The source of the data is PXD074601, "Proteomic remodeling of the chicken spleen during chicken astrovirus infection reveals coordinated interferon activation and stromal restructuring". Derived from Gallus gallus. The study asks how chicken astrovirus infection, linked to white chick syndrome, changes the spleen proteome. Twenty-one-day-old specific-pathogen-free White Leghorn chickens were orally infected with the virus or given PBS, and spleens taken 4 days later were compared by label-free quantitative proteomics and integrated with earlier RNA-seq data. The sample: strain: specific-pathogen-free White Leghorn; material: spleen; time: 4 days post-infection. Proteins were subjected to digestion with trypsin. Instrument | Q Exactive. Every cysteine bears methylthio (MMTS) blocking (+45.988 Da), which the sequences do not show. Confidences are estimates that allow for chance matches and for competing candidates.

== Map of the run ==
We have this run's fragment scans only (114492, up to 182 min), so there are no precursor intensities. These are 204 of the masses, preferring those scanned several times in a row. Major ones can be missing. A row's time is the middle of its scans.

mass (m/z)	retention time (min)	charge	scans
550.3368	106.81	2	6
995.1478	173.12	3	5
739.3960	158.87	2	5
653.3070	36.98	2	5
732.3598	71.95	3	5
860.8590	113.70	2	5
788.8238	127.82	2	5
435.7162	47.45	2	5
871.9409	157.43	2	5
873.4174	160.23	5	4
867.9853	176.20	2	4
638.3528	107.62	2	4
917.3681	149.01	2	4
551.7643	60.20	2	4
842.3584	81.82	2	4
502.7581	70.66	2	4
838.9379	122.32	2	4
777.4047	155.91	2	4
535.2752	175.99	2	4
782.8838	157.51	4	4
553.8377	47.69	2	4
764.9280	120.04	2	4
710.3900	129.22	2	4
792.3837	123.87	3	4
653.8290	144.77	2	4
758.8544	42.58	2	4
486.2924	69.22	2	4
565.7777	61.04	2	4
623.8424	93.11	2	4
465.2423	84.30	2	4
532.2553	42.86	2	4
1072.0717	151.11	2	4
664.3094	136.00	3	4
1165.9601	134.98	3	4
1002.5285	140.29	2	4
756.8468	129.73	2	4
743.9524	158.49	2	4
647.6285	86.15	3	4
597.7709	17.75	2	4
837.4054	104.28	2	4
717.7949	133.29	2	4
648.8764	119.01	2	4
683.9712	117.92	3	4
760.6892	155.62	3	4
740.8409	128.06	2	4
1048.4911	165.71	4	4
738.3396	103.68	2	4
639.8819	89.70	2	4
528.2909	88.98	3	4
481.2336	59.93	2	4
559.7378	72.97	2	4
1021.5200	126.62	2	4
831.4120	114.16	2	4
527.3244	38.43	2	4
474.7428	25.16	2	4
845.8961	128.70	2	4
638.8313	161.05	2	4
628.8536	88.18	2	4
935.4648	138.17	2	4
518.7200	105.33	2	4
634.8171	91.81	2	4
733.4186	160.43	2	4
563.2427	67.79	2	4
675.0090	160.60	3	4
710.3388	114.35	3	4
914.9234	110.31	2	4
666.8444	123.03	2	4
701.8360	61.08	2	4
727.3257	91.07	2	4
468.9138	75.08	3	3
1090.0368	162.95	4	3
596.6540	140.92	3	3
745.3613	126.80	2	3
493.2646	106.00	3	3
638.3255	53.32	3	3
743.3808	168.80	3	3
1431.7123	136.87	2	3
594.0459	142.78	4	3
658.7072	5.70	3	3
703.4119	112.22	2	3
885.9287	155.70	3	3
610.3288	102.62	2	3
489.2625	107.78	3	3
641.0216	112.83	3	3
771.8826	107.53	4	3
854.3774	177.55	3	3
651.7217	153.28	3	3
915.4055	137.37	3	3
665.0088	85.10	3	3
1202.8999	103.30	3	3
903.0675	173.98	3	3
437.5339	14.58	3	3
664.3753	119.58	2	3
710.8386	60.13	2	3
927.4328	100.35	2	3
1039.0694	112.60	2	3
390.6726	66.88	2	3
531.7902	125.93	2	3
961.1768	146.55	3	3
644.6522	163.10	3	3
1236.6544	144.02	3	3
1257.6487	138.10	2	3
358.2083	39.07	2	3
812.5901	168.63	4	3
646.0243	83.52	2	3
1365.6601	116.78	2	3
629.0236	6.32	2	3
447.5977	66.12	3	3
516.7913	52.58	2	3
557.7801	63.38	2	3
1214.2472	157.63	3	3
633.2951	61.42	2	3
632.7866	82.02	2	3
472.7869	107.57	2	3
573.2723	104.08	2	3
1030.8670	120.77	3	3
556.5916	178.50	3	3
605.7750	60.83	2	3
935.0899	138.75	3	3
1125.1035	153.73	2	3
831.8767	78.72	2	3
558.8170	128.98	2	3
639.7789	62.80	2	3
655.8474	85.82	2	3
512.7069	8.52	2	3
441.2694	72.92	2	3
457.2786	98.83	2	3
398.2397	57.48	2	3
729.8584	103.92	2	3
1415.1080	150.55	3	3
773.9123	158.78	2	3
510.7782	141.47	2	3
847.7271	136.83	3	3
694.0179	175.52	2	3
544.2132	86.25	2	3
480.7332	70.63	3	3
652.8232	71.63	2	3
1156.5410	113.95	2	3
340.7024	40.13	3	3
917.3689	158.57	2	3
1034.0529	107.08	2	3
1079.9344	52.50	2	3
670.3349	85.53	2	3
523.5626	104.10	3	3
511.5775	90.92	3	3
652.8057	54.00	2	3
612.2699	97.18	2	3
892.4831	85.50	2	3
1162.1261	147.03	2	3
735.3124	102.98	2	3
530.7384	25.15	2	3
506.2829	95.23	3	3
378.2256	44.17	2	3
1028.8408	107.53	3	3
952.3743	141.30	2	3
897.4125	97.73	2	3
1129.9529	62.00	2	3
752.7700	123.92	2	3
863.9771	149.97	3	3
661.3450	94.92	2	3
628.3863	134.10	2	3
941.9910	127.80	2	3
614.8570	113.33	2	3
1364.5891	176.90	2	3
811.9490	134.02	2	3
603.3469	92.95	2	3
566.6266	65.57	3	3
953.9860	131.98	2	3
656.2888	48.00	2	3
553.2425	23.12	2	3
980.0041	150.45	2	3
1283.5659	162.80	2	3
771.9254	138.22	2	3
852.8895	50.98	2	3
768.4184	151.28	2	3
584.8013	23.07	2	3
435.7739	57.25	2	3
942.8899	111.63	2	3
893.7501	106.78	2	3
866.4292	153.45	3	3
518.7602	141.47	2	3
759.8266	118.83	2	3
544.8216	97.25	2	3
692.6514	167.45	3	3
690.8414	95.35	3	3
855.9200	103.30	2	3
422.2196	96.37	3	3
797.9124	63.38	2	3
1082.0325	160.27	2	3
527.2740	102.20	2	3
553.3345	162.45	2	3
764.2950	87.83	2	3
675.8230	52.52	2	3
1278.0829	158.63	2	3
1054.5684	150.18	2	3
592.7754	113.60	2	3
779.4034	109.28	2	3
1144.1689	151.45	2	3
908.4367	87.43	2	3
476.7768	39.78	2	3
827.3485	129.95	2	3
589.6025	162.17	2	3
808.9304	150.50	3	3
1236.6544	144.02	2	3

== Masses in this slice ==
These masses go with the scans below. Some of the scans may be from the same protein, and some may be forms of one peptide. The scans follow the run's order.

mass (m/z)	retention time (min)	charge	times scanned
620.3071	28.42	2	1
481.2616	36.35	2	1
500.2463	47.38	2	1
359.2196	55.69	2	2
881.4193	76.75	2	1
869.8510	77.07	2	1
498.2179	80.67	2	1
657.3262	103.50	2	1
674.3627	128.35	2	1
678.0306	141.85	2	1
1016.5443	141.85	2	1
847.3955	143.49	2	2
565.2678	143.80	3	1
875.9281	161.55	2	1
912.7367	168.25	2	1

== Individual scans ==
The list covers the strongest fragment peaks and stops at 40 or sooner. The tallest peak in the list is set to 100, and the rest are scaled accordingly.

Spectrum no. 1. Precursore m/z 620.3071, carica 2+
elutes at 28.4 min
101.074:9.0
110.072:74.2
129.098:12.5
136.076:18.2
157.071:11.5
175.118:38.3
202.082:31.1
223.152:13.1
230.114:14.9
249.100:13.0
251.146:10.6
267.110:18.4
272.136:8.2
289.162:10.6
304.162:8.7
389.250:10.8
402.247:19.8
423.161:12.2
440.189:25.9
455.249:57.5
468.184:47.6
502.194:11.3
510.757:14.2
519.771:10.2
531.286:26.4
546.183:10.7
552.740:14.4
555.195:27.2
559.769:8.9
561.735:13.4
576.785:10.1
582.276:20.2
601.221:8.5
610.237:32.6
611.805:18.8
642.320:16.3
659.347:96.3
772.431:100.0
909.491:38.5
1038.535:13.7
Annotated peaks: 110.072 is imm. H, 175.118 is y1, 202.082 is b2, 249.100 is internal-EH-18, 267.110 is internal-EH, 272.136 is y2-17, 289.162 is y2, 402.247 is y3, 440.189 is a4, 455.249 is y7^2, 468.184 is b4, 519.771 is y8^2, 531.286 is y4, 642.320 is y5-17, 659.347 is y5, 772.431 is y6, 909.491 is y7, 1038.535 is y8
Rank 1: SNEHIQELNR, 99%
From: Annexin (ANXA11, A0A8V0Y3W6)

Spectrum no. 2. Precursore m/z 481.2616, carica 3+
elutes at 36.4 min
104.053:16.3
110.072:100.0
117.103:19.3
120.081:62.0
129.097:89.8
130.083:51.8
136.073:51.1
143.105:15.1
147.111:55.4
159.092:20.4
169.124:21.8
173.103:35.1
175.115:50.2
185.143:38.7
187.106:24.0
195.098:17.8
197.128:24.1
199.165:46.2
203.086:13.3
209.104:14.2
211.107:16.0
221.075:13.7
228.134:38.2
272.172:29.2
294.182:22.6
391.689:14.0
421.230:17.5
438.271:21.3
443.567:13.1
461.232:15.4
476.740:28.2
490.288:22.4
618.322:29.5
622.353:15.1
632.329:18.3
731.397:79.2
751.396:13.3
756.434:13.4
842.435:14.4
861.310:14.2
Annotated peaks: 110.072 is imm. H, 120.081 is imm. F, 147.111 is y1, 197.128 is y3^2, 294.182 is y2, 443.567 is y12^3, 476.740 is b9^2
Rank 1: IGHALHAHDPVFK, 90%
From: Phytanoyl-CoA dioxygenase domain-containing protein 1 (PHYHD1, A0A8V1AEX5)

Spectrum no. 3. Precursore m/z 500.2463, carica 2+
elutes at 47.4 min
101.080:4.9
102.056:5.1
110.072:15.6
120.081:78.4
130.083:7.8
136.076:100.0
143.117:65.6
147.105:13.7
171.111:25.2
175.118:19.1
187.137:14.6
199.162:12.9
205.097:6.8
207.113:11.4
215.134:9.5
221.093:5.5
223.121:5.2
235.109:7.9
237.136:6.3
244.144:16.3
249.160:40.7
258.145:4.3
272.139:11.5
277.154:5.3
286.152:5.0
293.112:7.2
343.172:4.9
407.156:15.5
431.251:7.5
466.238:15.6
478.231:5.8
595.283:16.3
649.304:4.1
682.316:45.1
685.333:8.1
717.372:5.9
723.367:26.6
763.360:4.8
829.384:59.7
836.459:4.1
Annotated peaks: 102.056 is imm. E, 120.081 is imm. F, 136.076 is imm. Y, 143.117 is a2, 171.111 is b2, 175.118 is y1, 207.113 is internal-FS-28, 235.109 is internal-FS, 286.152 is y2-17, 293.112 is internal-EY, 466.238 is y3, 595.283 is y4, 682.316 is y5, 829.384 is y6
Rank 1: AVFSEYQR, 99%
From: Annexin (ANXA11, A0A8V0Y3W6)

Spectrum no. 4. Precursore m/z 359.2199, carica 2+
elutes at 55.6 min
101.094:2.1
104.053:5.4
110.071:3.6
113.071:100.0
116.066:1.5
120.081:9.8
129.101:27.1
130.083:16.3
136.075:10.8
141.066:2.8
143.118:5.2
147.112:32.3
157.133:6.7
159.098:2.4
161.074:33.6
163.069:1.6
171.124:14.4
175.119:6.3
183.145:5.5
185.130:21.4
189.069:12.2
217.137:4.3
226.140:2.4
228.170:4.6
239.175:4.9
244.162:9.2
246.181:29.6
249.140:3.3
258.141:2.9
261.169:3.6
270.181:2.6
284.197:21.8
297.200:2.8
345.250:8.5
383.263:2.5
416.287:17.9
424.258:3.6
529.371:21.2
Annotated peaks: 104.053 is imm. M, 129.101 is y1-18, 147.112 is y1, 161.074 is a2, 189.069 is b2, 228.170 is y2-18, 246.181 is y2, 270.181 is internal-AVV, 284.197 is internal-LAV, 345.250 is y3, 383.263 is internal-LAVV, 416.287 is y4, 529.371 is y5
Rank 1: GMLAVVK, 99%
From: Annexin (ANXA11, A0A8V0Y3W6)

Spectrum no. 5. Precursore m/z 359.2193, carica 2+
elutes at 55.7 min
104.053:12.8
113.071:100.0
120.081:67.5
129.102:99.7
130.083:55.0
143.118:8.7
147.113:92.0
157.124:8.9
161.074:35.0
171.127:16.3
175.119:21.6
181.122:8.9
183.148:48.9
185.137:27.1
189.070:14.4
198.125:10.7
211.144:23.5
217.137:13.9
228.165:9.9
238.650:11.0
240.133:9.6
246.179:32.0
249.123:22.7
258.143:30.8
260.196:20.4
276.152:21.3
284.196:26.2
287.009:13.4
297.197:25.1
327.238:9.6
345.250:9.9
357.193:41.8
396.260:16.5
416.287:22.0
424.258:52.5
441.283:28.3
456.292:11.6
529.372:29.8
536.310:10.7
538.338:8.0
Same precursor as scan 4 and at about the same time. The peaks in common include that scan's b2, y1, y2, y3, y4 and y5.
Annotated peaks: 104.053 is imm. M, 129.102 is y1-18, 147.113 is y1, 161.074 is a2, 189.070 is b2, 246.179 is y2, 284.196 is internal-LAV, 327.238 is y3-18, 345.250 is y3, 416.287 is y4, 529.372 is y5
Rank 1: GMLAVVK, 99%
From: Annexin (ANXA11, A0A8V0Y3W6)

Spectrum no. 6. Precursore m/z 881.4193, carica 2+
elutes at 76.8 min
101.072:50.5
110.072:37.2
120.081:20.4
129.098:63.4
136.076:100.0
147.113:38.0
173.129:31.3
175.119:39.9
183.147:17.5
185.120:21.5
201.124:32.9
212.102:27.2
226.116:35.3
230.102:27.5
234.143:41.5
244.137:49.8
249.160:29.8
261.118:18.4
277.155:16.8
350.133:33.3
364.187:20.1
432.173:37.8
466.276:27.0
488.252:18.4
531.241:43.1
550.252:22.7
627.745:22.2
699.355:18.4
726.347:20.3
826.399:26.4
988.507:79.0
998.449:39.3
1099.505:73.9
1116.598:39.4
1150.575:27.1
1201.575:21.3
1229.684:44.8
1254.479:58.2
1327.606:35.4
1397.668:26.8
Annotated peaks: 136.076 is imm. Y, 147.113 is y1, 173.129 is a2, 201.124 is b2, 350.133 is internal-YAD, 364.187 is b3, 466.276 is y3, 550.252 is b5, 826.399 is y7, 998.449 is y9, 1099.505 is y10, 1327.606 is y12
Rank 1: SLYADITGDTSGDYRK, 99%
From: Annexin (ANXA11, A0A8V0Y3W6)

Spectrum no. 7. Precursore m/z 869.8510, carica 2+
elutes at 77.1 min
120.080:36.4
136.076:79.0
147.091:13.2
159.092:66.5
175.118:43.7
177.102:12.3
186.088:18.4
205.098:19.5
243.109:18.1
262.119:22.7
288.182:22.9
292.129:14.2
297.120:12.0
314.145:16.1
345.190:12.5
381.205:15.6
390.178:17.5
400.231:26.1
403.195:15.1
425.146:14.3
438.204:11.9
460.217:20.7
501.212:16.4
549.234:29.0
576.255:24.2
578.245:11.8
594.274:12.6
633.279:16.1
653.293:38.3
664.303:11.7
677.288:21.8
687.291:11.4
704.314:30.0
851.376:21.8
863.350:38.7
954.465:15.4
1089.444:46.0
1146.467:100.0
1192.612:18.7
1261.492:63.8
Annotated peaks: nothing assigned
Rank 1: no confident match

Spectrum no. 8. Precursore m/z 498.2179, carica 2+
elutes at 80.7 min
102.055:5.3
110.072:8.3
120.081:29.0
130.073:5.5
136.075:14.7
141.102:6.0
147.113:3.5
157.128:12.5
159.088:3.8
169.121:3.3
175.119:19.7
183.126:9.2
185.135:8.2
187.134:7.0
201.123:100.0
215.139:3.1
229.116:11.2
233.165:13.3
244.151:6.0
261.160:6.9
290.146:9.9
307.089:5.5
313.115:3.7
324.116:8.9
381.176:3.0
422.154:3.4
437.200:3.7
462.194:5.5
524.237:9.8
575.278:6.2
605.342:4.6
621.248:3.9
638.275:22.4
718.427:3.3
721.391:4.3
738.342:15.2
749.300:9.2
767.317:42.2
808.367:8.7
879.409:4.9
Annotated peaks: 102.055 is imm. E, 175.119 is y1, 201.123 is a2, 229.116 is b2, 307.089 is y2-17, 324.116 is y2, 437.200 is y3, 524.237 is y4, 621.248 is y5-17, 638.275 is y5, 749.300 is y6-18, 767.317 is y6
Rank 1: DIENSICR, 99%
From: Annexin (ANXA11, A0A8V0Y3W6)

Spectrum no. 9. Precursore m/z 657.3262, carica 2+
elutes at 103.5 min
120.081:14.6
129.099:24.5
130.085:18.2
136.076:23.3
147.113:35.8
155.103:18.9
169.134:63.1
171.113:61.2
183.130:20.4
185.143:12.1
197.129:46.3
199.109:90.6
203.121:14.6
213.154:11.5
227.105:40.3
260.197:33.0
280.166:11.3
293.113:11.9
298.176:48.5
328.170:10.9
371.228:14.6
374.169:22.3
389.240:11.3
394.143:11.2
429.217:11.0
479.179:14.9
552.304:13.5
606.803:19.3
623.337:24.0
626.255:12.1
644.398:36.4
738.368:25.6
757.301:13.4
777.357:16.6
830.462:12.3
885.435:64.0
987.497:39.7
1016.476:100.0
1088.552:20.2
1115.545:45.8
Annotated peaks: 120.081 is imm. F, 130.085 is y1-17, 136.076 is imm. Y, 147.113 is y1, 169.134 is internal-PV-28, 171.113 is a2, 197.129 is internal-PV, 199.109 is b2, 260.197 is y2, 280.166 is b3-18, 293.113 is internal-YE, 298.176 is b3, 328.170 is internal-PVM, 371.228 is y3-18, 389.240 is y3, 394.143 is internal-MFD, 429.217 is b4, 479.179 is internal-DAYE, 552.304 is y4, 606.803 is y10^2, 623.337 is y5, 738.368 is y6, 885.435 is y7, 1016.476 is y8, 1115.545 is y9
Rank 1: TPVMFDAYEIK, 99%
From: Annexin (ANXA11, A0A8V0Y3W6)

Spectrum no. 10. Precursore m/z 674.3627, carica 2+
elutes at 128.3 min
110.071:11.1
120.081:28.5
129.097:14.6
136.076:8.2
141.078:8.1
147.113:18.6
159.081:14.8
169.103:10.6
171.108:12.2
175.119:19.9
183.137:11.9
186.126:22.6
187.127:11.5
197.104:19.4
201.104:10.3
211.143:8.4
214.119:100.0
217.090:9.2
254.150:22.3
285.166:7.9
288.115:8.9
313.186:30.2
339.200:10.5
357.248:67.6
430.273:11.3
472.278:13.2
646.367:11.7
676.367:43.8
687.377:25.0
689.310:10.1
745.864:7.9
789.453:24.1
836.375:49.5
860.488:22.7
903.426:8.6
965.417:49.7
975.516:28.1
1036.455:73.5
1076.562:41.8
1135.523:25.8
Annotated peaks: 120.081 is imm. F, 147.113 is y1, 254.150 is b3-18, 357.248 is y3, 472.278 is y4, 676.367 is y6, 789.453 is y7, 860.488 is y8, 975.516 is y9, 1076.562 is y10
Rank 1: GTITDALGFDPLK, 99%
From: Annexin (ANXA11, A0A8V0Y3W6)
Probable co-eluting peptide: VNVAECGAEALAR (2+), giving 175.119 is y1, 214.119 is b2, 313.186 is b3, 687.377 is y7, 836.375 is y8, 965.417 is y9, 1036.455 is y10, 1135.523 is y11

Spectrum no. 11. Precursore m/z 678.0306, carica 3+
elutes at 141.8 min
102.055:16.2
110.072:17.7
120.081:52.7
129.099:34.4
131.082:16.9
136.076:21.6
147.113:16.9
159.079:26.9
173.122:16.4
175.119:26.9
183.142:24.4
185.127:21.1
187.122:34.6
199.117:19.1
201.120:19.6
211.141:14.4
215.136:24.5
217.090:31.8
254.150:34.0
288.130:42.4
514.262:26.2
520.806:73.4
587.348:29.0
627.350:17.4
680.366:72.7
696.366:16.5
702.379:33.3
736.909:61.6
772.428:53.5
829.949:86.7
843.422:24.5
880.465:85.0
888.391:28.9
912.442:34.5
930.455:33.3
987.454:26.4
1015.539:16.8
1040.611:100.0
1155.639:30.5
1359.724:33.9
Annotated peaks: 102.055 is imm. E, 120.081 is imm. F, 131.082 is a2, 159.079 is b2, 175.119 is y1, 185.127 is internal-AL, 254.150 is b3-18, 520.806 is y9^2, 587.348 is y5, 680.366 is y12^2, 702.379 is y6, 736.909 is y13^2, 772.428 is y14^2, 829.949 is y15^2, 880.465 is y16^2, 1040.611 is y9, 1155.639 is y10, 1359.724 is y12
Rank 1: GTITDALGFDPLKDAEVLR picked at isotope +1, 99%
From: Annexin (ANXA11, A0A8V0Y3W6)

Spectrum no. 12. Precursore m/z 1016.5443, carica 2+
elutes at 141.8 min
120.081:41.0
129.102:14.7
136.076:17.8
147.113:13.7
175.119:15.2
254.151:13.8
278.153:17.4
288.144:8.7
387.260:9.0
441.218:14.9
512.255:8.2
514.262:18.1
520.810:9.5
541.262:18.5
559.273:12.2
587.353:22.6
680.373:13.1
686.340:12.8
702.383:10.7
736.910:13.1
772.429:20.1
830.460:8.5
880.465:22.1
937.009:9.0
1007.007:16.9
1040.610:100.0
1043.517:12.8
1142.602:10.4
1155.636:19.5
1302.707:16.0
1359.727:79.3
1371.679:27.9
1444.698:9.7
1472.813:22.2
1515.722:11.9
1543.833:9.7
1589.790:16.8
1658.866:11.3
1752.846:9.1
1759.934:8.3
Annotated peaks: 120.081 is imm. F, 175.119 is y1, 254.151 is b3-18, 520.810 is y9^2, 541.262 is b6-18, 559.273 is b6, 587.353 is y5, 680.373 is y12^2, 702.383 is y6, 736.910 is y13^2, 772.429 is y14^2, 880.465 is y16^2, 937.009 is y17^2, 1040.610 is y9, 1155.636 is y10, 1302.707 is y11, 1359.727 is y12, 1472.813 is y13, 1658.866 is y15, 1759.934 is y16
Rank 1: GTITDALGFDPLKDAEVLR picked at isotope +1, 99%
From: Annexin (ANXA11, A0A8V0Y3W6)

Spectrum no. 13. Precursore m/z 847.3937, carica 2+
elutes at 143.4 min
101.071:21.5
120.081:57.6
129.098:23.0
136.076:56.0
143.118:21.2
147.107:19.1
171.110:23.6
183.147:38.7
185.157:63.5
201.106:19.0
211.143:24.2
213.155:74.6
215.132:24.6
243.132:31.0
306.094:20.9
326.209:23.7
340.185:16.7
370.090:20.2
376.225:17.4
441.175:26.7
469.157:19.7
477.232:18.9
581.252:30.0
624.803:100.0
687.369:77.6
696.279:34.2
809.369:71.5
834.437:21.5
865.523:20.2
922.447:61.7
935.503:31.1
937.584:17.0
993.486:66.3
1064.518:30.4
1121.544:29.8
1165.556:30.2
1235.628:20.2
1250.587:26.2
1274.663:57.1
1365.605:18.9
Annotated peaks: 101.071 is imm. Q, 143.118 is a2, 171.110 is b2, 581.252 is y5, 696.279 is y6, 809.369 is y7, 922.447 is y8, 993.486 is y9, 1121.544 is y10, 1250.587 is y11, 1365.605 is y12
Rank 1: GLGTDEQAIIDCLGSR, 99%
From: Annexin (ANXA11, A0A8V0Y3W6)

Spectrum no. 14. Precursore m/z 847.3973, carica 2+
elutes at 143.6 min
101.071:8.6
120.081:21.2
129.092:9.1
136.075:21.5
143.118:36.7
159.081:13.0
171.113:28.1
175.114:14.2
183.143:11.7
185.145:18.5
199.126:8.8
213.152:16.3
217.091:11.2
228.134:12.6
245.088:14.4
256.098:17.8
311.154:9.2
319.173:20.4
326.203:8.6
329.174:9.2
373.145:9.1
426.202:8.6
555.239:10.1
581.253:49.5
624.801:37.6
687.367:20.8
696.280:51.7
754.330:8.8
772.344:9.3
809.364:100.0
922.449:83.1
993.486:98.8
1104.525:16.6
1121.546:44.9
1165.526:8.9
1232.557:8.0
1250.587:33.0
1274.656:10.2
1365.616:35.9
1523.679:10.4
The same precursor as scan 13 and at about the same time. Shared peaks include that scan's y5, y6, y7, y8, y9, y10, y11 and y12.
Annotated peaks: 101.071 is imm. Q, 143.118 is a2, 171.113 is b2, 228.134 is b3, 319.173 is y3, 426.202 is b5-18, 555.239 is b6-18, 581.253 is y5, 696.280 is y6, 754.330 is b8-18, 772.344 is b8, 809.364 is y7, 922.449 is y8, 993.486 is y9, 1104.525 is y10-17, 1121.546 is y10, 1250.587 is y11, 1365.616 is y12, 1523.679 is y14
Rank 1: GLGTDEQAIIDCLGSR, 99%
From: Annexin (ANXA11, A0A8V0Y3W6)

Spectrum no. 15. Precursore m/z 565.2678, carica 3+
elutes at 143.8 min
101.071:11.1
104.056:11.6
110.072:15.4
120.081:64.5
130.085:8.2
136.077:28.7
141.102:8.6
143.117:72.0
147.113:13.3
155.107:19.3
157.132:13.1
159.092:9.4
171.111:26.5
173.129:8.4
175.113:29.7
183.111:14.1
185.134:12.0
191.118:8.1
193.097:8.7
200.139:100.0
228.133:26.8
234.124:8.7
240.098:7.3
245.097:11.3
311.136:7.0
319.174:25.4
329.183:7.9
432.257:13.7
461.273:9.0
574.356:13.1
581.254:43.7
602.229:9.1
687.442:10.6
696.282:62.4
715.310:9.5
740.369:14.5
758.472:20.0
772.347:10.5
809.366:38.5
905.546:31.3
The same neutral mass as scan 14, in a different charge state and at about the same time. Recurring here: that scan's b2, b3, b8, y3, y5, y6 and y7.
Annotated peaks: 101.071 is imm. Q, 143.117 is a2, 171.111 is b2, 200.139 is a3, 228.133 is b3, 319.174 is y3, 329.183 is b4, 432.257 is y4, 581.254 is y5, 696.282 is y6, 772.347 is b8, 809.366 is y7
Rank 1: GLGTDEQAIIDCLGSR, 99%
From: Annexin (ANXA11, A0A8V0Y3W6)

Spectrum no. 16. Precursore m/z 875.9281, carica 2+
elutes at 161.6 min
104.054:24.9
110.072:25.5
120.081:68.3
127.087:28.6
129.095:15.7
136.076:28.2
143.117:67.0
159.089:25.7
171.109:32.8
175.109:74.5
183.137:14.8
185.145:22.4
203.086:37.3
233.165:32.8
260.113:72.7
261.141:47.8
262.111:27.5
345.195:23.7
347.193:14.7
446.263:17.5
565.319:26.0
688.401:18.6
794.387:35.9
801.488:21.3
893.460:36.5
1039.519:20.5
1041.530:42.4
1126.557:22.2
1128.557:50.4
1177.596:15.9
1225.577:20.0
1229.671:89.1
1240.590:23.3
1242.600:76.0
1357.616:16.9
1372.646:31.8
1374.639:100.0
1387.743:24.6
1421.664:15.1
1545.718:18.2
Annotated peaks: 143.117 is a2, 171.109 is b2, 446.263 is y4, 688.401 is y6, 801.488 is y7, 1177.596 is y10, 1421.664 is y12
Rank 1: GIGTDENCLIEILASR picked at isotope +1, 80%
From: Annexin (ANXA11, A0A8V0Y3W6), if the peptide is right

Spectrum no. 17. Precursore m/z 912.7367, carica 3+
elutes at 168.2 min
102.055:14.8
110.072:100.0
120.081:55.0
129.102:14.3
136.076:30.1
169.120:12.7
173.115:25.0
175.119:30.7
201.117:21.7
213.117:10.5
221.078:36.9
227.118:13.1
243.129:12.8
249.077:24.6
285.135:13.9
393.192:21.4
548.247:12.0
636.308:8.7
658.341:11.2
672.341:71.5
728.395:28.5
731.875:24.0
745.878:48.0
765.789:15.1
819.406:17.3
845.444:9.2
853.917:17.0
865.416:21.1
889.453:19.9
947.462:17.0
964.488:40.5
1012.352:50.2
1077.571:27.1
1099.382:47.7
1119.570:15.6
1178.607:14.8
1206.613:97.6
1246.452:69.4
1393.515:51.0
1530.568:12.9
Annotated peaks: 102.055 is imm. E, 110.072 is imm. H, 120.081 is imm. F, 175.119 is y1, 285.135 is internal-HF, 393.192 is y3, 548.247 is b4, 672.341 is b11^2, 745.878 is b12^2, 765.789 is y12^2, 819.406 is b13^2, 853.917 is b14-18^2, 865.416 is b7, 947.462 is b8-17, 964.488 is b8, 1012.352 is y8, 1077.571 is b9, 1099.382 is y9, 1206.613 is b10, 1246.452 is y10, 1393.515 is y11, 1530.568 is y12
Rank 1: FREDGFLVLEHFFSPEECDSMR, 99%
From: Phytanoyl-CoA dioxygenase domain-containing protein 1 (PHYHD1, A0A8V1AEX5)

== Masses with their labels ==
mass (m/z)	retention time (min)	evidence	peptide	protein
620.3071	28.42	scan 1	SNEHIQELNR	ANXA11
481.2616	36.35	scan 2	IGHALHAHDPVFK	PHYHD1
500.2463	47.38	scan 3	AVFSEYQR	ANXA11
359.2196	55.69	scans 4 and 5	GMLAVVK	ANXA11
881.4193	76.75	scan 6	SLYADITGDTSGDYRK	ANXA11
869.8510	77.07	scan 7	unassigned	-
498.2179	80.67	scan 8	DIENSICR	ANXA11
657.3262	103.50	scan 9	TPVMFDAYEIK	ANXA11
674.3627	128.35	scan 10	GTITDALGFDPLK	ANXA11
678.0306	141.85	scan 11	GTITDALGFDPLKDAEVLR picked at isotope +1	ANXA11
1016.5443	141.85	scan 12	GTITDALGFDPLKDAEVLR picked at isotope +1	ANXA11
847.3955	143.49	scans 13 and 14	GLGTDEQAIIDCLGSR	ANXA11
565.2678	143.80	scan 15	GLGTDEQAIIDCLGSR	ANXA11
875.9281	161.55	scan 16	GIGTDENCLIEILASR picked at isotope +1 (uncertain)	ANXA11, if the peptide is right
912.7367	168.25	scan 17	FREDGFLVLEHFFSPEECDSMR	PHYHD1

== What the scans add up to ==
- Scans 1, 3, 4, 5, 6, 8, 9, 10, 11, 12, 13, 14 and 15: 9 peptides of Annexin (ANXA11, A0A8V0Y3W6). These scans cover residues 221-239, 244-259, 301-311, 332-341, 422-429, 434-441, 450-456 and 509-524 of its 534 residues. Scan 16 may belong here too.
- Scans 2 and 17: 2 peptides of Phytanoyl-CoA dioxygenase domain-containing protein 1 (PHYHD1, A0A8V1AEX5). These scans cover residues 12-33 and 103-115 of its 317 residues.